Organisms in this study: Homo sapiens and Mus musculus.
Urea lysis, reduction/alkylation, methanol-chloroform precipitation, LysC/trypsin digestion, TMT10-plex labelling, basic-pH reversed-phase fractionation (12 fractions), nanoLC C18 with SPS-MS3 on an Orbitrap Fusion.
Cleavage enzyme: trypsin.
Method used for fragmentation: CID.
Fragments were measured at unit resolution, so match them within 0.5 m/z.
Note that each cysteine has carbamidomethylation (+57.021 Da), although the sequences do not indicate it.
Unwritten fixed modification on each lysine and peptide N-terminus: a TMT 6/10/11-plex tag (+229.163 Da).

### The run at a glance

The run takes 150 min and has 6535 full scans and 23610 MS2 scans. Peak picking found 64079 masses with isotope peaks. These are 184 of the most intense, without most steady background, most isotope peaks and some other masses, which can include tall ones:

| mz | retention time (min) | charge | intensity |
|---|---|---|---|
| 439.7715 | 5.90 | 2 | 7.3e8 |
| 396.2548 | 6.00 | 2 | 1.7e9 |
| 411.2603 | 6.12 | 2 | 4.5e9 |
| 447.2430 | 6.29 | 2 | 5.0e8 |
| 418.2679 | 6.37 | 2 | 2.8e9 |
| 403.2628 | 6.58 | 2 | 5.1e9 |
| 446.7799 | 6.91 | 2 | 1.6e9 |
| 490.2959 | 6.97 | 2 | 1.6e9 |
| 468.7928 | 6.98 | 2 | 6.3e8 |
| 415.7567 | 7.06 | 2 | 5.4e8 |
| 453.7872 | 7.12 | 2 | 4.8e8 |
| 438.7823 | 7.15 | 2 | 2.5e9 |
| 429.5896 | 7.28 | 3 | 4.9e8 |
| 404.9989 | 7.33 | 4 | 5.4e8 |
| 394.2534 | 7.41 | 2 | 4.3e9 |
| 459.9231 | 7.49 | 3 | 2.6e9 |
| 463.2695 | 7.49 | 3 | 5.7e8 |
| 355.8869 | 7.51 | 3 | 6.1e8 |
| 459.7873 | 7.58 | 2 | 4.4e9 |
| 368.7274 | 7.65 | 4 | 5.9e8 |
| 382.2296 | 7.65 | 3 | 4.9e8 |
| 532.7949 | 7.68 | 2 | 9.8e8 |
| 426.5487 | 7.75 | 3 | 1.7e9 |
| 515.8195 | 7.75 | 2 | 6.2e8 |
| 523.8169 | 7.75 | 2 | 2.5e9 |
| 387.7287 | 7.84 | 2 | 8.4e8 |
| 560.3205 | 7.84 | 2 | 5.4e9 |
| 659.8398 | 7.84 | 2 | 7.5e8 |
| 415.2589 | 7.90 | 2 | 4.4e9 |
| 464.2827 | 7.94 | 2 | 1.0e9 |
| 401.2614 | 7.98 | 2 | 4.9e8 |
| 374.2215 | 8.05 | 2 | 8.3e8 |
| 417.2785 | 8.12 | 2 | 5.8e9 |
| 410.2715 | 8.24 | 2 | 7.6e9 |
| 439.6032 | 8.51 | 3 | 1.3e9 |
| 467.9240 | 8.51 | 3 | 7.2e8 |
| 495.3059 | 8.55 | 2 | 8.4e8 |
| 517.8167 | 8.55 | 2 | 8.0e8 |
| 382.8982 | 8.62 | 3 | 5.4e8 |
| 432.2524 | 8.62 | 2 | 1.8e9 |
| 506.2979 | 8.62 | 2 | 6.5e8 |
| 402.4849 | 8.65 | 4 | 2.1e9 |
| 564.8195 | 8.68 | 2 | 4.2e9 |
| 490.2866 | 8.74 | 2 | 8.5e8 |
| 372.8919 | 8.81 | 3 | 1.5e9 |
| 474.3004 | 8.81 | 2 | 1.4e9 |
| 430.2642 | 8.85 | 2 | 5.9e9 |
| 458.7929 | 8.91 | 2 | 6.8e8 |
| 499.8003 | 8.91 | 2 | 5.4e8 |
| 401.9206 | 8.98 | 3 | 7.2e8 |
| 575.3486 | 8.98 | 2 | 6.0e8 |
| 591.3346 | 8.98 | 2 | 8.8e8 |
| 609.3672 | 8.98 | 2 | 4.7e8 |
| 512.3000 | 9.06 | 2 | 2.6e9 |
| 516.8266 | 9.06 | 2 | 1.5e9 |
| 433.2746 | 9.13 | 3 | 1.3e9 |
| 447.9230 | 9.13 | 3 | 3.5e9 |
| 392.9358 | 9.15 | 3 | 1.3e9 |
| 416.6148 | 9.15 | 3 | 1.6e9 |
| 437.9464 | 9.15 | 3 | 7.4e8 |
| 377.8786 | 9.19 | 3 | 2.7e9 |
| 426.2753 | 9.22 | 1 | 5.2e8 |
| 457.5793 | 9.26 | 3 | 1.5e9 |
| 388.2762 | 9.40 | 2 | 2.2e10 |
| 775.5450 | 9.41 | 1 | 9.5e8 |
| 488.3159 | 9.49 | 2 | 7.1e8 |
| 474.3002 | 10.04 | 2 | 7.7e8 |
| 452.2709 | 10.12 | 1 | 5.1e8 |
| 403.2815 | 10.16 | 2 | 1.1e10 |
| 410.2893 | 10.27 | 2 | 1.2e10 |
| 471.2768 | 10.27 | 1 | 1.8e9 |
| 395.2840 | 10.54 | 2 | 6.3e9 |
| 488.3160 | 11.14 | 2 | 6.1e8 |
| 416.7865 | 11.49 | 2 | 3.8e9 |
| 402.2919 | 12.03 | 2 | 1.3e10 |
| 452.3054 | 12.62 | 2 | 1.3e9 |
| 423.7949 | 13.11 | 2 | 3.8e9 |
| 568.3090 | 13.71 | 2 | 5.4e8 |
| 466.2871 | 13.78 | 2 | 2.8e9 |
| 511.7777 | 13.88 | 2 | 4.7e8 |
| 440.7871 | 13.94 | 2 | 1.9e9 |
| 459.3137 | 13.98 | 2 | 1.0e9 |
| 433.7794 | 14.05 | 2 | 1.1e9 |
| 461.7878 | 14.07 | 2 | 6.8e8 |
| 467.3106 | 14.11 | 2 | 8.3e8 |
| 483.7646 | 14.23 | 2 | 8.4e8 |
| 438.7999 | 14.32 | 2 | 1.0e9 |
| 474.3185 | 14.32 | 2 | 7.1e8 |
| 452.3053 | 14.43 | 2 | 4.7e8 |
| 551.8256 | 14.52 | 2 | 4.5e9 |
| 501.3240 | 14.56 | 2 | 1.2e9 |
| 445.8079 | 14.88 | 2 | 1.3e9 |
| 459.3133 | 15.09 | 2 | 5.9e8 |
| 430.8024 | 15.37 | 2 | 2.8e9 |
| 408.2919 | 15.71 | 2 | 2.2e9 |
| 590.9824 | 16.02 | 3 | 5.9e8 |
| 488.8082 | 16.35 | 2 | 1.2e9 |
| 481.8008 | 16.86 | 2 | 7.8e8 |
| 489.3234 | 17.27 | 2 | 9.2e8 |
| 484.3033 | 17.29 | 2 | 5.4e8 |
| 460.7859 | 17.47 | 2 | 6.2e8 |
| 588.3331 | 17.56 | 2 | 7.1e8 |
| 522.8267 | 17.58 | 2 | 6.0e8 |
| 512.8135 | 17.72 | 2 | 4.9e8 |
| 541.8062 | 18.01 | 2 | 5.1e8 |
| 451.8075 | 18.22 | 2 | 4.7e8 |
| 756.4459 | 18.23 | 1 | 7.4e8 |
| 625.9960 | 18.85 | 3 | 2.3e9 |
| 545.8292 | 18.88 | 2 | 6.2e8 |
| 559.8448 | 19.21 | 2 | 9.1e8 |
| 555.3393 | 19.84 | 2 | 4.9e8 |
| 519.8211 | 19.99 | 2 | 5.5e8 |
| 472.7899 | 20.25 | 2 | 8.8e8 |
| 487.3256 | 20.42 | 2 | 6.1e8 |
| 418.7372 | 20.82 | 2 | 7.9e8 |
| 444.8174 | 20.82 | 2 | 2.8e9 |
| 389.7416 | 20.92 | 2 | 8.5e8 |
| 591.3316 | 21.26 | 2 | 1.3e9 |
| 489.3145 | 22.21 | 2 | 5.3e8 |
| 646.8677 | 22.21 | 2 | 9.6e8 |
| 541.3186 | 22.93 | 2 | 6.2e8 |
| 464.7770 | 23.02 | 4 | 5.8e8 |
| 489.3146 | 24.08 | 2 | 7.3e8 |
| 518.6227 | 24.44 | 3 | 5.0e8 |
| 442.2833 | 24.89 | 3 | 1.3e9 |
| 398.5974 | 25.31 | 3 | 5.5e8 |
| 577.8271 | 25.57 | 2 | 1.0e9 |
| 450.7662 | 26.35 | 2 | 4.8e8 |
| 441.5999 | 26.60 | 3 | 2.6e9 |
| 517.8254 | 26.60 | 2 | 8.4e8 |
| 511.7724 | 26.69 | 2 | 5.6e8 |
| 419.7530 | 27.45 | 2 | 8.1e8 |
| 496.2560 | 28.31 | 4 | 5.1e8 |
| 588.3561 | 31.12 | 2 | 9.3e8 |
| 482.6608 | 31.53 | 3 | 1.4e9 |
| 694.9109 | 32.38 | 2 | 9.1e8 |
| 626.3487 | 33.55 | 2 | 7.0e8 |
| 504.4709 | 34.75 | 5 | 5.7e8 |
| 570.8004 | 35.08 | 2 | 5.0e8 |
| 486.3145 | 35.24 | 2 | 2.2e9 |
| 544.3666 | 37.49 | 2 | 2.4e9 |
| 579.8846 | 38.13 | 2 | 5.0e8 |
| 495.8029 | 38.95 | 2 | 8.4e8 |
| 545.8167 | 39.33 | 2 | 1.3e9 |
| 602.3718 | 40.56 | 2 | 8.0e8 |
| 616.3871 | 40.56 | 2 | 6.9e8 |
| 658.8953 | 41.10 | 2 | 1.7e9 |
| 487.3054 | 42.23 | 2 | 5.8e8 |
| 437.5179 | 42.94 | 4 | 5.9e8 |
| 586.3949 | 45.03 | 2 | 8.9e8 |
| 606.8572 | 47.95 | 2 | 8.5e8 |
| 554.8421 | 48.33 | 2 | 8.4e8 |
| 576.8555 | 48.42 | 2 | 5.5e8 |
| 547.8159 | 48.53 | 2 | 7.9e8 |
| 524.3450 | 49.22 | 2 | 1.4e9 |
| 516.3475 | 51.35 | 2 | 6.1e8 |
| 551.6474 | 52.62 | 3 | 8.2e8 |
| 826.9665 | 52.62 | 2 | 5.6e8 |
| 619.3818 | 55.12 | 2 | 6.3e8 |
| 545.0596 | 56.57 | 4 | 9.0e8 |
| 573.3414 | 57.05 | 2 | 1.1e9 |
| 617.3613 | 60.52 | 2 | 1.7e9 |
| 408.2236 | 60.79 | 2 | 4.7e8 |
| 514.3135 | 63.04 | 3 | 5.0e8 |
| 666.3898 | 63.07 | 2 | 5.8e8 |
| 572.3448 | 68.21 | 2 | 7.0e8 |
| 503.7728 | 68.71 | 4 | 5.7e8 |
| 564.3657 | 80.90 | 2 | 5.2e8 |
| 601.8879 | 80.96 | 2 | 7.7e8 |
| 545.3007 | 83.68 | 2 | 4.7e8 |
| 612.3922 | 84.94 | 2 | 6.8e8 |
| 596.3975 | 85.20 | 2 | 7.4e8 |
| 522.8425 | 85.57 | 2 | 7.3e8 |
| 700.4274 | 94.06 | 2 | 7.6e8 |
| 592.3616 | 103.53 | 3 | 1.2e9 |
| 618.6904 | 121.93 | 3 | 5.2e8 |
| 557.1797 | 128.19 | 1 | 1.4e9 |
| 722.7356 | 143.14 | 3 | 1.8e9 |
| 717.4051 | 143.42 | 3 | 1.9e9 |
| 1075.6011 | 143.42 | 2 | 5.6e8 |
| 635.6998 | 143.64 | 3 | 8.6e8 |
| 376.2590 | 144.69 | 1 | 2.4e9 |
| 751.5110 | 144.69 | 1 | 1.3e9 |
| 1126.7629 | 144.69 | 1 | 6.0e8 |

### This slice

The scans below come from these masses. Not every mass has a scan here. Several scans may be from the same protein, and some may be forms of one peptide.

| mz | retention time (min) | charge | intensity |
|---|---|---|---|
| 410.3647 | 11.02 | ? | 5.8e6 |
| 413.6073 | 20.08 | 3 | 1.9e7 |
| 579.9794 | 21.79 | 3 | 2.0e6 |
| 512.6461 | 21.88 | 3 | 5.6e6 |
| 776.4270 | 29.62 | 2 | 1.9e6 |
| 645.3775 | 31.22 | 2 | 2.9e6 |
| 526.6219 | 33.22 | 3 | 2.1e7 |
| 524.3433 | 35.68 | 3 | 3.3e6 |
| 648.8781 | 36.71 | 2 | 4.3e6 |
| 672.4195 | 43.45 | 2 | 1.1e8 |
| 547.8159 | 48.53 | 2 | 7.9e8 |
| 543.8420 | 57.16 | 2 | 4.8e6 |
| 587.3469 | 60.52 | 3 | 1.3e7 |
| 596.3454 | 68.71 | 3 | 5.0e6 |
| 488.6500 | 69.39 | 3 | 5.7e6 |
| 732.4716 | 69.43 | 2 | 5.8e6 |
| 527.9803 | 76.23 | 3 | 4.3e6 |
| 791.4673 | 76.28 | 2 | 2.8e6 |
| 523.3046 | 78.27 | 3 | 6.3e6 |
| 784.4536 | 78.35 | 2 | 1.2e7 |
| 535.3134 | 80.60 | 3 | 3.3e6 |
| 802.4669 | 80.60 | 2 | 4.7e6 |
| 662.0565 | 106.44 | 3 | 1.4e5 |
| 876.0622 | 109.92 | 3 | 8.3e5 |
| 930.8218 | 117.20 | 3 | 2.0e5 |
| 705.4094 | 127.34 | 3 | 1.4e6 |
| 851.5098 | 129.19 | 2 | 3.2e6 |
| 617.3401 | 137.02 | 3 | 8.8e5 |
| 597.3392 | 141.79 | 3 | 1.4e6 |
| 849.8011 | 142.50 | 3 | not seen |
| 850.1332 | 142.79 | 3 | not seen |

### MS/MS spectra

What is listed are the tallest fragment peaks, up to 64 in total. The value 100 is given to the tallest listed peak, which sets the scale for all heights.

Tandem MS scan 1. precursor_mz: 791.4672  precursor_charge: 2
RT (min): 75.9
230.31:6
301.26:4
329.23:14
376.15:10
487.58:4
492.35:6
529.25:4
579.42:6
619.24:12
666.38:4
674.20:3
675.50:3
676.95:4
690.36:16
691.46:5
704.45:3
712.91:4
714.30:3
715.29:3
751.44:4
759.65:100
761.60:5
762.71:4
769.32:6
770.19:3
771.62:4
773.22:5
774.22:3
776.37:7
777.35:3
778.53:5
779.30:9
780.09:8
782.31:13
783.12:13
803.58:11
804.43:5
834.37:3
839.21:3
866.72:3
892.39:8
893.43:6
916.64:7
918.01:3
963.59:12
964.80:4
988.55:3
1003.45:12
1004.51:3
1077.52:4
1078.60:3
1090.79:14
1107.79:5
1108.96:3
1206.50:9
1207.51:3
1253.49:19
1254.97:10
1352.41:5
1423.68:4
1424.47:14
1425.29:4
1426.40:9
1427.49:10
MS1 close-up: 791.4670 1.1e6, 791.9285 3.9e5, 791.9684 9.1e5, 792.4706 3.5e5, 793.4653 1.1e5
Identified fragments: 1253.49 (y9), 690.36 (y4), 1090.79 (y8), 329.23 (b1), 782.31 (precursor-H2O++), 619.24 (y3), 1003.45 (y7), 963.59 (b7), 803.58 (y5), 376.15 (y1), 1206.50 (b9), 779.30 (b5), 892.39 (b6), 916.64 (y6), 579.42 (b3), 492.35 (b2), 691.46 (y4 M+1), 804.43 (y5 M+1), 751.44 (a5), 666.38 (b4), 301.26 (a1), 1077.52 (b8), 1004.51 (y7 M+1), 1207.51 (b9 M+1), 1078.60 (b8 M+1)
Hits:
1) VYSSLLANEK: 99%
Source protein: Ubiquitin-protein ligase E3A (Ube3a, O08759)

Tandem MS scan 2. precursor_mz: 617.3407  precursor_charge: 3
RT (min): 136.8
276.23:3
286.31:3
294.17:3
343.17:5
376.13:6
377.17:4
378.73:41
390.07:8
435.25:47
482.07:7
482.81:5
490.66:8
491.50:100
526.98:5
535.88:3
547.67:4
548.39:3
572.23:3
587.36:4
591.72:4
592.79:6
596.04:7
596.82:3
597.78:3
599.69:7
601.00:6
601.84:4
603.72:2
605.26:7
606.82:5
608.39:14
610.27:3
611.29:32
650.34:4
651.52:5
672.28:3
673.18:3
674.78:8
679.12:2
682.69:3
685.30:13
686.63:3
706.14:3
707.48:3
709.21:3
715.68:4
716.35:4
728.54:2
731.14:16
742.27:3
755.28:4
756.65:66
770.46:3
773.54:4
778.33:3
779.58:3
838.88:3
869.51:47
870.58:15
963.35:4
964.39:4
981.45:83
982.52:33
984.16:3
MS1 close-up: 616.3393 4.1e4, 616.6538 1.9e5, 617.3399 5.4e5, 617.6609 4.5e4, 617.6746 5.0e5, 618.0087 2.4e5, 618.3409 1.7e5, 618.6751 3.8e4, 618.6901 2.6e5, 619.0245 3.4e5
Identified fragments: 491.50 (y8++), 981.45 (y8), 756.65 (b5), 869.51 (b6), 435.25 (b6++), 378.73 (b5++), 982.52 (y8 M+1), 611.29 (precursor-H2O+++), 731.14 (b11++), 870.58 (b6 M+1), 685.30 (b4), 390.07 (y3), 674.78 (b10++), 650.34 (y5), 276.23 (y2)
Hits:
1) DLLNALPSM[Oxidation]FINTR: 90%
Source protein: SEC24 homolog B, COPII coat complex component (Sec24b, Q80ZX0)

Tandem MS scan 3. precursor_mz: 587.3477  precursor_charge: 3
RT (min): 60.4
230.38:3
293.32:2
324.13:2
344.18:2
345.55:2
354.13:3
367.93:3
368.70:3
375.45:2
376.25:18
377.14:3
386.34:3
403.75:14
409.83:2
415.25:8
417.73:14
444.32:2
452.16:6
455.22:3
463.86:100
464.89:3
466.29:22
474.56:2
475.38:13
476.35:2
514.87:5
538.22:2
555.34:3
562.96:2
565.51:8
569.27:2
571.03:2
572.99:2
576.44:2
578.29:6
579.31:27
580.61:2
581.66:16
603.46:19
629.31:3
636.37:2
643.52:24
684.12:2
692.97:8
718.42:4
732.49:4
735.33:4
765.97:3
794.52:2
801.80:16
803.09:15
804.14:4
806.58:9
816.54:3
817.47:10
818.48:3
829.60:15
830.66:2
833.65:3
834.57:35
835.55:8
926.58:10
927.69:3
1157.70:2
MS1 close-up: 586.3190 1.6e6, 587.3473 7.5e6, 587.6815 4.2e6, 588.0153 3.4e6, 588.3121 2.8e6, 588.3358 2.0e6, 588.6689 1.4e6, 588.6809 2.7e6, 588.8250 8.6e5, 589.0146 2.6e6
Identified fragments: 463.86 (y6++), 834.57 (b4), 579.31 (b7++), 643.52 (b8++), 466.29 (b5++), 603.46 (y3), 376.25 (y1), 581.66 (precursor-H2O+++), 829.60 (y5), 417.73 (b4++), 475.38 (y2), 926.58 (y6), 817.47 (b4-NH3), 806.58 (a4), 835.55 (b4 M+1), 692.97 (b9++), 415.25 (y5++), 514.87 (b6++), 732.49 (y4), 718.42 (b3-NH3), 735.33 (b3), 377.14 (y1 M+1), 818.48 (b4-NH3 M+1), 386.34 (b1), 555.34 (b2-NH3), 927.69 (y6 M+1), 816.54 (b4-H2O), 1157.70 (b7), 830.66 (y5 M+1), 476.35 (y2 M+1)
Hits:
1) RWYVPPEQVK: 99%
Source protein: Arf-GAP domain and FG repeat-containing protein 2 (Agfg2, Q80WC7)

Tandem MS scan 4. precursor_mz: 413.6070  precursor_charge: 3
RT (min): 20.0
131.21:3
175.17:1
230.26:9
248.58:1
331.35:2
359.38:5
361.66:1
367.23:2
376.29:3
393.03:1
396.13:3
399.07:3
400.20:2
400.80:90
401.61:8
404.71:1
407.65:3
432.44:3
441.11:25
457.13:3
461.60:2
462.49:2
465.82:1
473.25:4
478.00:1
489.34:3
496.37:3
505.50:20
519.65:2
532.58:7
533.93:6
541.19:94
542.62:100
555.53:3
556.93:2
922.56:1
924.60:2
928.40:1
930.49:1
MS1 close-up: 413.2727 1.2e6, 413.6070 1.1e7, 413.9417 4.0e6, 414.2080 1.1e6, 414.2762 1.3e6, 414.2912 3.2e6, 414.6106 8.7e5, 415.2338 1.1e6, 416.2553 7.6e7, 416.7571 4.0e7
Identified fragments: -
Hits: no confident match

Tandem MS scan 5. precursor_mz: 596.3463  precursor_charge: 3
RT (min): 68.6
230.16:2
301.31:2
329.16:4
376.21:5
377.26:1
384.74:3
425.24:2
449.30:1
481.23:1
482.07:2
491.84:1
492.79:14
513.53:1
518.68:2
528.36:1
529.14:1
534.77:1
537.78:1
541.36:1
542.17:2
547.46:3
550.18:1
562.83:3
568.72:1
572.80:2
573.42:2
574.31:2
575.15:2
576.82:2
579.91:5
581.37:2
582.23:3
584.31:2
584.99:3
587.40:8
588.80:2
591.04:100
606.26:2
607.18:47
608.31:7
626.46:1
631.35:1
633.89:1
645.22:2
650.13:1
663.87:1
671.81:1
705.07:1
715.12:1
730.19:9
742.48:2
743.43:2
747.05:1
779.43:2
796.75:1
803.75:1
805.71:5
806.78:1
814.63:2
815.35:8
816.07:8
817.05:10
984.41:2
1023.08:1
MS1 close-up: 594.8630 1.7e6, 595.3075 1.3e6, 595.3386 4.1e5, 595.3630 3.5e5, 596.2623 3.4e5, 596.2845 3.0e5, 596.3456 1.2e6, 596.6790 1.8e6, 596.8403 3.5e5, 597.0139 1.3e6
Identified fragments: -
Hits: unassigned

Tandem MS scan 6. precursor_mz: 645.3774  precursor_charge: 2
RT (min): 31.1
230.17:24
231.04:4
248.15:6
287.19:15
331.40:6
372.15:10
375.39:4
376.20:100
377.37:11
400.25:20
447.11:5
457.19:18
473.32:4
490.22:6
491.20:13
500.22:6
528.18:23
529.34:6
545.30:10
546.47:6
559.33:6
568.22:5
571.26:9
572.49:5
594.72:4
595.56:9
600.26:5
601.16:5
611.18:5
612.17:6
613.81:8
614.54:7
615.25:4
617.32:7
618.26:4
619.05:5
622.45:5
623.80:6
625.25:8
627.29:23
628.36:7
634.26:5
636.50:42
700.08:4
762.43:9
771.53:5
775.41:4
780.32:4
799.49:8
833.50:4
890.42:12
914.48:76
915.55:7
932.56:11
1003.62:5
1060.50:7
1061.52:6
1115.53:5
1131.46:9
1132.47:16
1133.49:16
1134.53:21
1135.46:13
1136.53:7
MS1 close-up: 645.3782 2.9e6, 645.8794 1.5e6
Identified fragments: 376.20 (y1), 914.48 (b8), 636.50 (precursor-H2O++), 528.18 (b4), 400.25 (b2), 457.19 (b3), 287.19 (b1), 491.20 (y2), 890.42 (y7), 377.37 (y1 M+1), 372.15 (a2), 762.43 (y5), 625.25 (b5-H2O), 799.49 (b7), 915.55 (b8 M+1), 529.34 (b4 M+1), 1003.62 (y8), 473.32 (y2-H2O), 833.50 (y6)
Hits:
1) GLGADGVDK: 99%
Source protein: Cytoplasmic 60S subunit biogenesis factor ZNF622 (Znf622, Q91VY9)

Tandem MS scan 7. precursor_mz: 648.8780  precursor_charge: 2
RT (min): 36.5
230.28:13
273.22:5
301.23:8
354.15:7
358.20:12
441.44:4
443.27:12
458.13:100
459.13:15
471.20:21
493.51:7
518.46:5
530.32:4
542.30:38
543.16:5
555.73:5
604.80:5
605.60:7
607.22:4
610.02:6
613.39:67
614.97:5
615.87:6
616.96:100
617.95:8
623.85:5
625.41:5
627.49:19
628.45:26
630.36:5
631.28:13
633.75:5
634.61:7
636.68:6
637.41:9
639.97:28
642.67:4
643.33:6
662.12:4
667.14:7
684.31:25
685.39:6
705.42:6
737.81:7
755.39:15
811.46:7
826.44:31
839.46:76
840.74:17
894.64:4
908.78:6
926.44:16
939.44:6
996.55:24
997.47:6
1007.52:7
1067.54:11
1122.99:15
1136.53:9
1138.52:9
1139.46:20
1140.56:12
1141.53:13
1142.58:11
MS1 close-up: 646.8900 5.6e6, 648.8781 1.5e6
Identified fragments: 458.13 (y4), 839.46 (b7), 613.39 (b5), 542.30 (b4), 826.44 (y8), 639.97 (precursor-H2O++), 684.31 (y6), 996.55 (y10), 471.20 (b3), 926.44 (b8), 755.39 (y7), 459.13 (y4 M+1), 358.20 (b2), 443.27 (a3), 301.23 (b1), 811.46 (a7), 354.15 (y3-NH3), 685.39 (y6 M+1), 997.47 (y10 M+1), 939.44 (y9), 273.22 (a1), 543.16 (b4 M+1)
Hits:
1) AGLAAPESPVR: 99%
Source protein: Microtubule-associated serine/threonine-protein kinase 4 (Mast4, Q811L6)

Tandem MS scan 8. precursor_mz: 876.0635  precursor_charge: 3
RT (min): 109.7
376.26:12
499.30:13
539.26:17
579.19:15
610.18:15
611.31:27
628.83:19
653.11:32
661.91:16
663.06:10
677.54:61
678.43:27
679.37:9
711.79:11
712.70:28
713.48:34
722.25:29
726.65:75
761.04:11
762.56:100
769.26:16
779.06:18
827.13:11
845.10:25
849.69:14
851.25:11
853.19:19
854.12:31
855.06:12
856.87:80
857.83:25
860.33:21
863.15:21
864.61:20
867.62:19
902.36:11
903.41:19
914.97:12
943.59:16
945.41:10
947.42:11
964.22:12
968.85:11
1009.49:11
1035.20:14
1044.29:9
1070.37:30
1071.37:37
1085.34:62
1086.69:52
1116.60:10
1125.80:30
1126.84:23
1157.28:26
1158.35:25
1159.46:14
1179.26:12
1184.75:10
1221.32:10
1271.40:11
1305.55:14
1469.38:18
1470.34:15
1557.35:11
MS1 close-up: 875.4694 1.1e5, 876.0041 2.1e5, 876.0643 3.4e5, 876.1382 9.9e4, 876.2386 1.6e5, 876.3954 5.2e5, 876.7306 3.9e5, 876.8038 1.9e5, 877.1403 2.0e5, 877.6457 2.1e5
Identified fragments: 726.65 (b10-H2O++), 653.11 (y11++), 854.12 (b13-H2O++), 1070.37 (y9), 722.25 (y6-NH3), 863.15 (b13++), 779.06 (b11++), 539.26 (y4), 579.19 (y10++), 610.18 (y5), 1305.55 (b9-NH3), 902.36 (y7)
Hits:
1) NADDWENFTFSPAYEASYNR: 90%
Source protein: Lysosomal-trafficking regulator (Lyst, P97412)

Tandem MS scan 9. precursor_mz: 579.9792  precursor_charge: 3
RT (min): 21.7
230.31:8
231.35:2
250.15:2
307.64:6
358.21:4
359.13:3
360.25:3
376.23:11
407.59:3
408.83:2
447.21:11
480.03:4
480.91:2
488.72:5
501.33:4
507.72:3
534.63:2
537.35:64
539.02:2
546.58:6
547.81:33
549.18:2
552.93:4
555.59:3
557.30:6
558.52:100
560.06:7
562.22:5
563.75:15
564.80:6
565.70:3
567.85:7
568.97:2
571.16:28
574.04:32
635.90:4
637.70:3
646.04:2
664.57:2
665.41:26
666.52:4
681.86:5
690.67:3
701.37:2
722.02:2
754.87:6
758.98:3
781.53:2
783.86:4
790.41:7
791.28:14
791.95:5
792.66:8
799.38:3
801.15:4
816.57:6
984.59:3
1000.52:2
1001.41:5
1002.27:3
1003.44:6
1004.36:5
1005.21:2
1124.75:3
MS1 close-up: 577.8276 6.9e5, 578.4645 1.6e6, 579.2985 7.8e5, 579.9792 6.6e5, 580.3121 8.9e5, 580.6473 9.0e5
Identified fragments: 537.35 (b7++), 574.04 (precursor-H2O+++), 665.41 (y4), 447.21 (y2), 376.23 (y1), 681.86 (b10++), 666.52 (y4 M+1)
Hits:
1) LRDTENDSMAK: 99%
Source protein: Formin-like protein 1 (Fmnl1, Q9JL26)

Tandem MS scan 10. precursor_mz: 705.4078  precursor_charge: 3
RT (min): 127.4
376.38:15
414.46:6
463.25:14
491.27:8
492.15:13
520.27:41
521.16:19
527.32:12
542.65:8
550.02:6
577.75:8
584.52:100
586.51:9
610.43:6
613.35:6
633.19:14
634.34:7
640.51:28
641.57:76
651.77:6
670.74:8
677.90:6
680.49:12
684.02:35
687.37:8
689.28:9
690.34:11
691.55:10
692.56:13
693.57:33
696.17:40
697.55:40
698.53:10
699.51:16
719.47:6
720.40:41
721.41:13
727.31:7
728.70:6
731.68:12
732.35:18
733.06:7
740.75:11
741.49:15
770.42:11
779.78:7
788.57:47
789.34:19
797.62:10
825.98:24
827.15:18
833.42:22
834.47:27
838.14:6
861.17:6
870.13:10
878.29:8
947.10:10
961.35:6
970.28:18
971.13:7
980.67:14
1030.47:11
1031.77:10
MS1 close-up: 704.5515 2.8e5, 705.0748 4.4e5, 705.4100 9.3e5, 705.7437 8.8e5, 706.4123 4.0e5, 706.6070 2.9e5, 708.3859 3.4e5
Identified fragments: 584.52 (b8++), 788.57 (b12-H2O++), 720.40 (y5), 520.27 (y3), 697.55 (b10++), 825.98 (b13++), 833.42 (y6), 521.16 (y3 M+1), 463.25 (y2), 721.41 (y5 M+1), 1030.47 (b7), 797.62 (b12++)
Hits:
1) LIEDGCIHLISLGSK isolated at M+1: 99%
Source protein: Lysosomal-trafficking regulator (Lyst, P97412)

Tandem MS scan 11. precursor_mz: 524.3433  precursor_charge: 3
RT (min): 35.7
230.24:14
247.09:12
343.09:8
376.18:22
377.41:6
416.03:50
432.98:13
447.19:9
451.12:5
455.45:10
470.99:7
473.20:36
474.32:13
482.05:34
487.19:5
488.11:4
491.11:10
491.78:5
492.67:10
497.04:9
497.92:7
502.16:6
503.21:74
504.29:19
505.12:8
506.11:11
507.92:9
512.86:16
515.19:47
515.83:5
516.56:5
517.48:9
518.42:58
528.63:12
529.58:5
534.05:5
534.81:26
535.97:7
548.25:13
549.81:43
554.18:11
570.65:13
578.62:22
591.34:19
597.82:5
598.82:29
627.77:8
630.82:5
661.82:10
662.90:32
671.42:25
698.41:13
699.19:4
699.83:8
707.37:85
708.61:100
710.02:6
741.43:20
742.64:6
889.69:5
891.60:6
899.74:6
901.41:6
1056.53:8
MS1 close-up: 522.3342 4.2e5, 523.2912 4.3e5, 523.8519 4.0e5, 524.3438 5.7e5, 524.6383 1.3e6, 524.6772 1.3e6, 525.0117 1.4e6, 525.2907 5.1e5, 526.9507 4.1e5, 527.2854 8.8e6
Identified fragments: 518.42 (precursor-H2O+++), 416.03 (b2 or y3++), 515.19 (b3), 549.81 (b6++), 473.20 (y2), 598.82 (b7++), 376.18 (y1), 578.62 (y6++), 741.43 (b5), 474.32 (y2 M+1), 528.63 (y5++), 1056.53 (y5), 627.77 (y7++), 487.19 (a3)
Hits:
1) SVVPEKPK: 85%
Source protein: Gamma-aminobutyric acid receptor subunit alpha-1 (Gabra1, P62812)

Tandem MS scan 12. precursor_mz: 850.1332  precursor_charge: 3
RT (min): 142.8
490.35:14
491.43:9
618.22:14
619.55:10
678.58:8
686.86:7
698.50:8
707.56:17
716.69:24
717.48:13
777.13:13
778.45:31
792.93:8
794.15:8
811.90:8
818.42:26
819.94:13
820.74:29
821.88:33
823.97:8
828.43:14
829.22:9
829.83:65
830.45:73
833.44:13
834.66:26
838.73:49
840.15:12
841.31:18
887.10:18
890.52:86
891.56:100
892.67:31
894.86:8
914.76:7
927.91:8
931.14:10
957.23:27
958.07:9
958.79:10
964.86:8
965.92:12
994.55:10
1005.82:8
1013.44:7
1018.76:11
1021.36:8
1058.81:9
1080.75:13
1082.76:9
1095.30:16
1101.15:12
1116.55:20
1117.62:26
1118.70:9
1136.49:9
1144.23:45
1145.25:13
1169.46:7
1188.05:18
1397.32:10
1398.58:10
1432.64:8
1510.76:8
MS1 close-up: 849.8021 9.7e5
Identified fragments: 890.52 (b6), 829.83 (y15++), 1144.23 (b19++), 957.23 (b16-H2O++), 818.42 (y7), 716.69 (y13++), 1116.55 (b8), 1188.05 (b20++), 707.56 (b11++), 618.22 (y5), 490.35 (y4), 965.92 (b16++), 698.50 (b11-H2O++), 1432.64 (y13)
Hits:
1) ITSFVIPEPSLTSQ[Deamidated]TVQEVSR: 75%
Source protein: Eukaryotic translation initiation factor 2D (Eif2d, Q61211), if the peptide is right

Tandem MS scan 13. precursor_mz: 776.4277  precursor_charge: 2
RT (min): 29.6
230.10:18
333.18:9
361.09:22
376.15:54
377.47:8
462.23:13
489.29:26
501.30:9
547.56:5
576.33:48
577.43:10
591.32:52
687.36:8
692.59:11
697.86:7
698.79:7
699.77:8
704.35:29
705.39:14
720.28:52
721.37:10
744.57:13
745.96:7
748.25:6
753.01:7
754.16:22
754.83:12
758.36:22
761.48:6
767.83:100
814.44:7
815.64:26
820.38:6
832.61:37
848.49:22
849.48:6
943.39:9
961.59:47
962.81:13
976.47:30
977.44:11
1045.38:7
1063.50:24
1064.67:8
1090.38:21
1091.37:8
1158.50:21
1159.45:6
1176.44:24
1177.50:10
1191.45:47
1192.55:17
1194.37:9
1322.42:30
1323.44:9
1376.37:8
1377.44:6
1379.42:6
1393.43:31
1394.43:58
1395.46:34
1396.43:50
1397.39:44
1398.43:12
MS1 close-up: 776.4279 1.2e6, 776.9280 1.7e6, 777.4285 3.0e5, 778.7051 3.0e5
Identified fragments: 767.83 (precursor-H2O++), 376.15 (y1), 591.32 (b3), 720.28 (b4), 576.33 (y3), 961.59 (y6), 1191.45 (y8), 832.61 (y5), 976.47 (b6), 704.35 (y4), 489.29 (y2), 1176.44 (b8), 1063.50 (b7), 361.09 (b1), 848.49 (b5), 1158.50 (b8-H2O), 1090.38 (y7), 1192.55 (y8 M+1), 705.39 (y4 M+1), 462.23 (b2), 977.44 (b6 M+1), 721.37 (b4 M+1), 577.43 (y3 M+1), 1177.50 (b8 M+1), 333.18 (a1), 943.39 (y6-H2O), 687.36 (y4-NH3), 1091.37 (y7 M+1), 1064.67 (b7 M+1), 1045.38 (b7-H2O), 814.44 (y5-H2O), 849.48 (b5 M+1), 820.38 (a5)
Hits:
1) MTEEQQSLK: 99%
Source protein: Intraflagellar transport protein 74 homolog (Ift74, Q8BKE9)

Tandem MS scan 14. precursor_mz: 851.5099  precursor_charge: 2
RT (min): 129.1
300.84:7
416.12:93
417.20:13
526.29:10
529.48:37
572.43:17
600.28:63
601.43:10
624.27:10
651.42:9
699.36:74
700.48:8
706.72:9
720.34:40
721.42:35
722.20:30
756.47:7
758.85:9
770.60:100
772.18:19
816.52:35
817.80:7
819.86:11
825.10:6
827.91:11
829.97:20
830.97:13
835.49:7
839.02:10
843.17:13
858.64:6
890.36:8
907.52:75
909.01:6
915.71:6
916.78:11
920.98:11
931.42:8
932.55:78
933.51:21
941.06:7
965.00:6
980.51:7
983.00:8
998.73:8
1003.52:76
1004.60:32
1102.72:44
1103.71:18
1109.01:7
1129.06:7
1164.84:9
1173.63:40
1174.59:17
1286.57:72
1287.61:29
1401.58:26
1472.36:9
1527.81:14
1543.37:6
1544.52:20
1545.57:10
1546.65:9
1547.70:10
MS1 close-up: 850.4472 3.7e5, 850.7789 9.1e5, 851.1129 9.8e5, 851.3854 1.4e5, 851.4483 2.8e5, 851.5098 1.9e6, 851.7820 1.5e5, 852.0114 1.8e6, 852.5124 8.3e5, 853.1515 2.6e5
Identified fragments: 770.60 (b6), 416.12 (b2), 932.55 (y8), 1003.52 (y9), 699.36 (b5), 1286.57 (y12), 600.28 (b4), 1102.72 (y10), 1173.63 (y11), 529.48 (b3), 1004.60 (y9 M+1), 1287.61 (y12 M+1), 1401.58 (y13), 933.51 (y8 M+1), 1103.71 (y10 M+1), 572.43 (a4), 1174.59 (y11 M+1), 1527.81 (b13), 417.20 (b2 M+1), 601.43 (b4 M+1), 1164.84 (b10), 651.42 (y5), 700.48 (b5 M+1), 835.49 (y7), 980.51 (b8)
Hits:
1) ADLAVAPLAITYVR: 99%
Source protein: Glutamate receptor ionotropic, kainate 2 (Grik2, P39087)

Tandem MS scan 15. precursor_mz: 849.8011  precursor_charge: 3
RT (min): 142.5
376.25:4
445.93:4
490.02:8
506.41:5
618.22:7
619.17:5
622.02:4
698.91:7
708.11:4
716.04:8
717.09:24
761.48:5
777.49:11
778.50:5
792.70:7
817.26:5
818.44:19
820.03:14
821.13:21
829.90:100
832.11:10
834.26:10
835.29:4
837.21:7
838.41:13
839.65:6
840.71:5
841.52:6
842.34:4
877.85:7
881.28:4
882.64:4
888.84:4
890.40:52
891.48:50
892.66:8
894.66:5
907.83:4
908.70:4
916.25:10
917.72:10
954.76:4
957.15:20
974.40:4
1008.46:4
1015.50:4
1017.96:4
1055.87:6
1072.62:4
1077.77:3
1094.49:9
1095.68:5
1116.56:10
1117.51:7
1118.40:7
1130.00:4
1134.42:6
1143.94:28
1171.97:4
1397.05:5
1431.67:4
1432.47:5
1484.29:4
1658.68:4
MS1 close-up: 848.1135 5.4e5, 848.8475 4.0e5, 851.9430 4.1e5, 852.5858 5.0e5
Identified fragments: 829.90 (y15++), 890.40 (b6), 1143.94 (b19++), 717.09 (y6), 821.13 (y15-NH3++), 818.44 (y7), 777.49 (b5), 916.25 (b15++), 1116.56 (b8), 490.02 (y4), 1117.51 (b8 M+1), 618.22 (y5), 778.50 (b5 M+1), 1015.50 (y9-H2O), 1431.67 (y13)
Hits:
1) ITSFVIPEPSLTSQTVQEVSR: 90%
Source protein: Eukaryotic translation initiation factor 2D (Eif2d, Q61211)

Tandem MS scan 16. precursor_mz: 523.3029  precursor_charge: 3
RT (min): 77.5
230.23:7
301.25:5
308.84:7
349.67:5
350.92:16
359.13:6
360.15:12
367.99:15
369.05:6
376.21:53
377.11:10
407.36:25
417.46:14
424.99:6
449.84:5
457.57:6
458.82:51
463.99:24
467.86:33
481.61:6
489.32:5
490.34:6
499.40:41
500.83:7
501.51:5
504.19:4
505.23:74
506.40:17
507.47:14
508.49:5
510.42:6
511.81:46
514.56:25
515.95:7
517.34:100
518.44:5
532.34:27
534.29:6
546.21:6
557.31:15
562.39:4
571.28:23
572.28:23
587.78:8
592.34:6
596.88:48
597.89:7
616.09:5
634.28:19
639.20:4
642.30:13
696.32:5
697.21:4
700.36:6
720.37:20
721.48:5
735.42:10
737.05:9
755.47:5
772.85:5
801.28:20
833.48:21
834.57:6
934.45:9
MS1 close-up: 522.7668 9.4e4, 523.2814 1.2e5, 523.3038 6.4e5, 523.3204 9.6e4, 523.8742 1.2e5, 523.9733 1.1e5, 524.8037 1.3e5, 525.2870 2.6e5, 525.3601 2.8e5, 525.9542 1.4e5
Identified fragments: 517.34 (precursor-H2O+++), 505.23 (y2), 376.21 (y1), 458.82 (b6-H2O++), 596.88 (b8++), 467.86 (b6++), 532.34 (b7++), 833.48 (b5), 720.37 (b4), 634.28 (y3), 367.99 (y4++), 557.31 (b3), 417.46 (b5++), 735.42 (y4), 377.11 (y1 M+1), 934.45 (b6), 587.78 (b8-H2O++), 834.57 (b5 M+1), 721.48 (b4 M+1)
Hits:
1) DVIYLTEEK: 99%
Source protein: Ubiquitin-protein ligase E3A (Ube3a, O08759)

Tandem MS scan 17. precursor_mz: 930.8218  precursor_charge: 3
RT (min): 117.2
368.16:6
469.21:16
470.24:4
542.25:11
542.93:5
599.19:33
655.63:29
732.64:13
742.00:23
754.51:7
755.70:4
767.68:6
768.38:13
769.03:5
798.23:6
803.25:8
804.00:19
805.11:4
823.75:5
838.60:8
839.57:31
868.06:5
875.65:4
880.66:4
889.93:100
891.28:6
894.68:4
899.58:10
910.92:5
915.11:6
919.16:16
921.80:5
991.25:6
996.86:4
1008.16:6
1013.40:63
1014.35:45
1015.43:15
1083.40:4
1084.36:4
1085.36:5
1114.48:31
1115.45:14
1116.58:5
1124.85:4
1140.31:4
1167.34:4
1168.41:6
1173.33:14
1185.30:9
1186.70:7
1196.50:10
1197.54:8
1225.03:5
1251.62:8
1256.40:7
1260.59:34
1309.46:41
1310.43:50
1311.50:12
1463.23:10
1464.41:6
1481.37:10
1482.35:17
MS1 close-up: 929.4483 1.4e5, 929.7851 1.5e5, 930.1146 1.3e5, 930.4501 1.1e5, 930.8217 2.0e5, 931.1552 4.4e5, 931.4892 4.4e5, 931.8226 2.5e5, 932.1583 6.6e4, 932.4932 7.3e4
Identified fragments: 889.93 (b17++), 1013.40 (y10), 1014.35 (y10 M+1), 1260.59 (b25++), 1114.48 (y11), 919.16 (y19++), 1115.45 (y11 M+1), 768.38 (b14++), 732.64 (b13++ or y16-H2O++), 542.25 (y5), 1196.50 (b10), 1185.30 (y12), 803.25 (b15++), 1197.54 (b10 M+1), 754.51 (b6), 1256.40 (y13), 755.70 (b6 M+1), 1083.40 (b9)
Hits:
1) GPGDVVSIEILPGAAATPSGDDAQAPR: 90%
Source protein: Formin-like protein 1 (Fmnl1, Q9JL26)

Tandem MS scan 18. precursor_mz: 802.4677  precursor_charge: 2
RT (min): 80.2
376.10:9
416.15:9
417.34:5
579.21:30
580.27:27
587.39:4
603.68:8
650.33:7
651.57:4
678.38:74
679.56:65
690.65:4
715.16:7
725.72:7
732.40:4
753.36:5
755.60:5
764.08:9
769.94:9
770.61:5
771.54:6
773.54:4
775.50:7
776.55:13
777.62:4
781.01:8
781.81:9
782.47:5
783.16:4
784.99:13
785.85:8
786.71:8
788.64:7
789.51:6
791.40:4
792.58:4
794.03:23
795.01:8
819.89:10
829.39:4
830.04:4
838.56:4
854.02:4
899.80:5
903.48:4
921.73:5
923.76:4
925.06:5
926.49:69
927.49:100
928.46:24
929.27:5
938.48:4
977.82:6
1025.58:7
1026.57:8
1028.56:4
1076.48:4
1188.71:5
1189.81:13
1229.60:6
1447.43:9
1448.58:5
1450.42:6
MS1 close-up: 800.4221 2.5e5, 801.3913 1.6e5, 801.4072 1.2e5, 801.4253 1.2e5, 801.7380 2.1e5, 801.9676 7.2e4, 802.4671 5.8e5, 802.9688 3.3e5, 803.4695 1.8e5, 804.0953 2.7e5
Against scan 3, the neutral mass is about 156.10 Da lighter. Shared peaks include that scan's y1, y4, y5 and y6. Shifted by that mass: scan 3's b3 to 579.21 (b2 here), b4 to 678.38 (b3 here).
Identified fragments: 678.38 (b3), 926.49 (y6), 579.21 (b2), 376.10 (y1), 416.15 (b1), 1025.58 (y7), 650.33 (a3), 775.50 (b4), 1188.71 (y8), 732.40 (y4), 829.39 (y5)
Hits:
1) WYVPPEQVK: 99%
Source protein: Arf-GAP domain and FG repeat-containing protein 2 (Agfg2, Q80WC7)

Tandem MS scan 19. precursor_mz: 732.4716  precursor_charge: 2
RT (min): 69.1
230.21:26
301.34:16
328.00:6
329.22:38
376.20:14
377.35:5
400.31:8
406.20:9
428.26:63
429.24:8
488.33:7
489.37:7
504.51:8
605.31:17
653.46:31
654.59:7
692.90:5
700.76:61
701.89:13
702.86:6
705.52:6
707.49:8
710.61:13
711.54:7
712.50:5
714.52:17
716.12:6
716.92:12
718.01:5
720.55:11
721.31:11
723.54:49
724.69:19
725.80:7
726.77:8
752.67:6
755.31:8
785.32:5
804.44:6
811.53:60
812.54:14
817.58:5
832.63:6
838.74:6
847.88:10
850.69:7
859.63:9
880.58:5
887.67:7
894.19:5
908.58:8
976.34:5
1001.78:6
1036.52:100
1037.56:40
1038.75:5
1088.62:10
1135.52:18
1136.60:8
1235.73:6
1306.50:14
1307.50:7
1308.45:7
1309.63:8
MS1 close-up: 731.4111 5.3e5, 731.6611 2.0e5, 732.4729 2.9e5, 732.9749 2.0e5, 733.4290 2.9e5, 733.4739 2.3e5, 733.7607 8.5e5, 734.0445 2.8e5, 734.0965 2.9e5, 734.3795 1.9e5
Identified fragments: 1036.52 (y7), 428.26 (b2), 811.53 (y5), 723.54 (precursor-H2O++), 1037.56 (y7 M+1), 329.22 (b1), 653.46 (b4), 1135.52 (y8), 714.52 (y4), 301.34 (a1), 376.20 (y1), 812.54 (y5 M+1), 1088.62 (b8), 406.20 (y5++), 400.31 (a2), 429.24 (b2 M+1), 1136.60 (y8 M+1), 504.51 (y2), 654.59 (b4 M+1), 377.35 (y1 M+1)
Hits:
1) VVPQPPLQK: 99%
Source protein: SEC24 homolog B, COPII coat complex component (Sec24b, Q80ZX0)

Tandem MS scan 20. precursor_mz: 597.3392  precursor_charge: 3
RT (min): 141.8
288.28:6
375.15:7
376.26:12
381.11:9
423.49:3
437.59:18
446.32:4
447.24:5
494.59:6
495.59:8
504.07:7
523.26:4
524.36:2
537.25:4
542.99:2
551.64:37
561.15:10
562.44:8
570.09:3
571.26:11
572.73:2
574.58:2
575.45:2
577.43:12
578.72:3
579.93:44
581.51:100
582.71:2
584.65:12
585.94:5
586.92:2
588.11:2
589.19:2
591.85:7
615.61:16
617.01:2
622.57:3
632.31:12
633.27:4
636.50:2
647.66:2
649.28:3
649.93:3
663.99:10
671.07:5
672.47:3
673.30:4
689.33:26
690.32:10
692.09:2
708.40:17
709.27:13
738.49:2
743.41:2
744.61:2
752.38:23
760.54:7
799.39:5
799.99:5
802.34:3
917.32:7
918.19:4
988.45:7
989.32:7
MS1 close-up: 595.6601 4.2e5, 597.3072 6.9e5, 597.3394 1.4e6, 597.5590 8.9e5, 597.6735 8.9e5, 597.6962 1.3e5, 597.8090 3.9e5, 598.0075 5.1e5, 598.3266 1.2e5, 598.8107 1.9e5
Identified fragments: 579.93 (b9++), 551.64 (b8++), 689.33 (y7), 752.38 (b13++), 708.40 (b12++), 615.61 (b10++), 632.31 (y6), 571.26 (b9-H2O++ or b9-NH3++), 690.32 (y7 M+1), 561.15 (y5), 663.99 (b11-H2O++), 375.15 (y3), 760.54 (b5), 917.32 (y9), 988.45 (b7), 288.28 (y2), 633.27 (y6 M+1), 918.19 (y9 M+1), 446.32 (y4), 802.34 (y8), 636.50 (y12++)
Hits:
1) FAAQLIDLGADASLR: 99%
Source protein: CAP-Gly domain-containing linker protein 4 (Clip4, Q8CI96)

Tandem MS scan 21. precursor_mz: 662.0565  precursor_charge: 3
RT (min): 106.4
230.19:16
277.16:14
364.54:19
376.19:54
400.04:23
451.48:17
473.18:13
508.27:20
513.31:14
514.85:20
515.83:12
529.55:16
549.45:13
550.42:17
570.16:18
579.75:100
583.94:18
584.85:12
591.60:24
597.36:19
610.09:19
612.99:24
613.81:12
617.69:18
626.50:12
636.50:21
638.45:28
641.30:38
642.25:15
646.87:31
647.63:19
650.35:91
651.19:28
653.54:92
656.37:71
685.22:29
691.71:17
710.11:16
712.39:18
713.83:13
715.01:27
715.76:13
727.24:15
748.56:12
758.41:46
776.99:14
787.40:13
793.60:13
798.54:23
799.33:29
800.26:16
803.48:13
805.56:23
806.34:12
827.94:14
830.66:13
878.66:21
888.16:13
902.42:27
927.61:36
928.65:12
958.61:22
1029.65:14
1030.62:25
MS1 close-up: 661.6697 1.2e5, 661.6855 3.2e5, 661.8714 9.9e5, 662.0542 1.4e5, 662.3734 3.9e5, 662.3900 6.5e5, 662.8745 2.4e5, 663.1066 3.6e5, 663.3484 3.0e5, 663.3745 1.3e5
Identified fragments: 650.35 (b11++), 656.37 (precursor-H2O+++), 376.19 (y1), 641.30 (b11-H2O++), 927.61 (b7), 685.22 (y4), 798.54 (b6), 958.61 (y7), 529.55 (y8++), 513.31 (y2), 549.45 (b9++), 928.65 (b7 M+1)
Hits:
1) ILTGLAEVATTN[Deamidated]GHK: 70%
Source protein: E3 ubiquitin-protein ligase HACE1 (Hace1, Q3U0D9), if the peptide is right

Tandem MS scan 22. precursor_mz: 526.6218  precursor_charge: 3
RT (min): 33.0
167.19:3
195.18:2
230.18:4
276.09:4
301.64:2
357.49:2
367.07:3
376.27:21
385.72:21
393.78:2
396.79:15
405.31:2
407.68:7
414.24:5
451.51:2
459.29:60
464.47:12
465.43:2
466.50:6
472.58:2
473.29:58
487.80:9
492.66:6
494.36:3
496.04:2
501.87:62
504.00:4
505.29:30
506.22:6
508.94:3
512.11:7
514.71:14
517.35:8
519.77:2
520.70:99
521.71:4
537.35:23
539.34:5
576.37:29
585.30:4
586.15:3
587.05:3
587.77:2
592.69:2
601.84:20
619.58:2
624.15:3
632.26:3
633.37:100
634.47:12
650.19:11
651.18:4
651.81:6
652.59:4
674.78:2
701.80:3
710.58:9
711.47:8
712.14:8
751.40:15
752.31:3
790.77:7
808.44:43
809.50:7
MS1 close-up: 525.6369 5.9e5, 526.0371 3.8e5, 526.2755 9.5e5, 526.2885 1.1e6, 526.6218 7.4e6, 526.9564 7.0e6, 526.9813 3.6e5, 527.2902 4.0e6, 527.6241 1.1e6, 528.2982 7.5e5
Identified fragments: 633.37 (y4), 520.70 (precursor-H2O+++), 501.87 (b7++), 473.29 (b6++), 808.44 (b5), 505.29 (y2), 576.37 (y3), 537.35 (b2 or b8++), 385.72 (y5++), 376.27 (y1), 601.84 (b9++), 751.40 (b4), 634.47 (y4 M+1), 464.47 (b6-H2O++ or y7++), 809.50 (b5 M+1), 506.22 (y2 M+1), 414.24 (y6++), 752.31 (b4 M+1)
Hits:
1) CFLTGHGAEK: 99%
Source protein: Isoaspartyl peptidase/L-asparaginase (Asrgl1, Q8C0M9)

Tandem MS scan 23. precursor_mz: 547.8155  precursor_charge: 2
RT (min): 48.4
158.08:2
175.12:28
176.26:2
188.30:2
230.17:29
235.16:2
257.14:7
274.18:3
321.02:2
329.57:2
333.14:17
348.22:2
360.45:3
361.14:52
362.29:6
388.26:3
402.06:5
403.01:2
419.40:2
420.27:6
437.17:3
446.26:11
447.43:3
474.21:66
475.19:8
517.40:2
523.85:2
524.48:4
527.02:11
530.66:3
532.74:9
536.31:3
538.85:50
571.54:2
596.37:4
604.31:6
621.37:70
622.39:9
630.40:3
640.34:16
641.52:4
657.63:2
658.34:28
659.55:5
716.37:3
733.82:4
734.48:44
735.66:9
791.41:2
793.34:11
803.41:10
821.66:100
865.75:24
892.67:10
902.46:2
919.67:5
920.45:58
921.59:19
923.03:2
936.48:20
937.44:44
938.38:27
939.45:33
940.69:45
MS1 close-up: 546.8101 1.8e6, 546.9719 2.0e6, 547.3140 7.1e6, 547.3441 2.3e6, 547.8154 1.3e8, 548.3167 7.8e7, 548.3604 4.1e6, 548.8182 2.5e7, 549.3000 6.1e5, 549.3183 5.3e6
Identified fragments: 821.66 (b5), 621.37 (y5), 474.21 (b2), 920.45 (b6), 361.14 (b1), 538.85 (precursor-H2O++), 734.48 (y6), 175.12 (y1), 658.34 (b4), 921.59 (b6 M+1), 333.14 (a1), 640.34 (b4-H2O), 793.34 (a5), 446.26 (a2), 803.41 (b5-H2O), 735.66 (y6 M+1), 622.39 (y5 M+1), 475.19 (b2 M+1), 257.14 (y2-NH3), 604.31 (y5-NH3), 362.29 (b1 M+1), 420.27 (y3-NH3), 641.52 (b4-H2O M+1), 437.17 (y3), 716.37 (y6-H2O), 274.18 (y2), 630.40 (a4), 902.46 (b6-H2O), 158.08 (y1-NH3)
Hits:
1) MLPSYVR: 99%
Source protein: Hexokinase-1 (Hk1, P17710)

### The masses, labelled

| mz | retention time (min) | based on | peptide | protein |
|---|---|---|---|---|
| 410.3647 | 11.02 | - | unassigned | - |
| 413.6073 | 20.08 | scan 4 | unassigned | - |
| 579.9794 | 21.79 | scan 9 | LRDTENDSMAK | Fmnl1 |
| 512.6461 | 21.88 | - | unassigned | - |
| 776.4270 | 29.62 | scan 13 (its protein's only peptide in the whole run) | MTEEQQSLK | Ift74 (rests on one peptide) |
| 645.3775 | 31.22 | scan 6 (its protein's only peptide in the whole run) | GLGADGVDK | Znf622 (rests on one peptide) |
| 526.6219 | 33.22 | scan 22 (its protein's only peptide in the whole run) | CFLTGHGAEK | Asrgl1 (rests on one peptide) |
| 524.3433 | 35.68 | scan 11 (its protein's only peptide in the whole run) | SVVPEKPK | Gabra1 (rests on one peptide) |
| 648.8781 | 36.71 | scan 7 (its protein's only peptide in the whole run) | AGLAAPESPVR | Mast4 (rests on one peptide) |
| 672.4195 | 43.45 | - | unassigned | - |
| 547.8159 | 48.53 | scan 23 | MLPSYVR | Hk1 |
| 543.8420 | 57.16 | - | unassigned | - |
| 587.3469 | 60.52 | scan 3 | RWYVPPEQVK | Agfg2 |
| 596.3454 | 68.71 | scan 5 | unassigned | - |
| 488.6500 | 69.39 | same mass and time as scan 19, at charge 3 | VVPQPPLQK | Sec24b |
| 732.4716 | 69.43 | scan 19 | VVPQPPLQK | Sec24b |
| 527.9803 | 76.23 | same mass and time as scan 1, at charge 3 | VYSSLLANEK | Ube3a |
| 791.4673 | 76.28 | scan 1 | VYSSLLANEK | Ube3a |
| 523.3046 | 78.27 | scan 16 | DVIYLTEEK | Ube3a |
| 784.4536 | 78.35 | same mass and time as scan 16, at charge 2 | DVIYLTEEK | Ube3a |
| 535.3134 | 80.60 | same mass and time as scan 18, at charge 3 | WYVPPEQVK | Agfg2 |
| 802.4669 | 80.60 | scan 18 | WYVPPEQVK | Agfg2 |
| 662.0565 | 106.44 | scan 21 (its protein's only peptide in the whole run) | ILTGLAEVATTN[Deamidated]GHK (uncertain) | Hace1, if the peptide is right (rests on one peptide) |
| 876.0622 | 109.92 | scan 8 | NADDWENFTFSPAYEASYNR | Lyst |
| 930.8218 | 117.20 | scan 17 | GPGDVVSIEILPGAAATPSGDDAQAPR | Fmnl1 |
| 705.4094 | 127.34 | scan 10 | LIEDGCIHLISLGSK isolated at M+1 | Lyst |
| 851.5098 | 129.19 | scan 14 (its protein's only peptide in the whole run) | ADLAVAPLAITYVR | Grik2 (rests on one peptide) |
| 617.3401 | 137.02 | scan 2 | DLLNALPSM[Oxidation]FINTR | Sec24b |
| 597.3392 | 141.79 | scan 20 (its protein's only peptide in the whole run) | FAAQLIDLGADASLR | Clip4 (rests on one peptide) |
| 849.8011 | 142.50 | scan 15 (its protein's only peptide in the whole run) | ITSFVIPEPSLTSQTVQEVSR | Eif2d (rests on one peptide) |
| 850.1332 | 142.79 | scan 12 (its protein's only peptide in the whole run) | ITSFVIPEPSLTSQ[Deamidated]TVQEVSR (uncertain) | Eif2d, if the peptide is right (rests on one peptide) |

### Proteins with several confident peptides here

- Scans 1 and 16: 2 peptides of Ubiquitin-protein ligase E3A (Ube3a, O08759). These scans cover residues 119-127 and 237-246 of its 870 residues.
- Scans 2 and 19: 2 peptides of SEC24 homolog B, COPII coat complex component (Sec24b, Q80ZX0). These scans cover residues 754-767 and 1122-1130 of its 1251 residues.
- Scans 3 and 18: 2 peptides of Arf-GAP domain and FG repeat-containing protein 2 (Agfg2, Q80WC7). These scans cover residues 143-152 of its 479 residues.
- Scans 8 and 10: 2 peptides of Lysosomal-trafficking regulator (Lyst, P97412). These scans cover residues 1525-1539 and 2259-2278 of its 3788 residues.
- Scans 9 and 17: 2 peptides of Formin-like protein 1 (Fmnl1, Q9JL26). These scans cover residues 414-424 and 493-519 of its 1094 residues.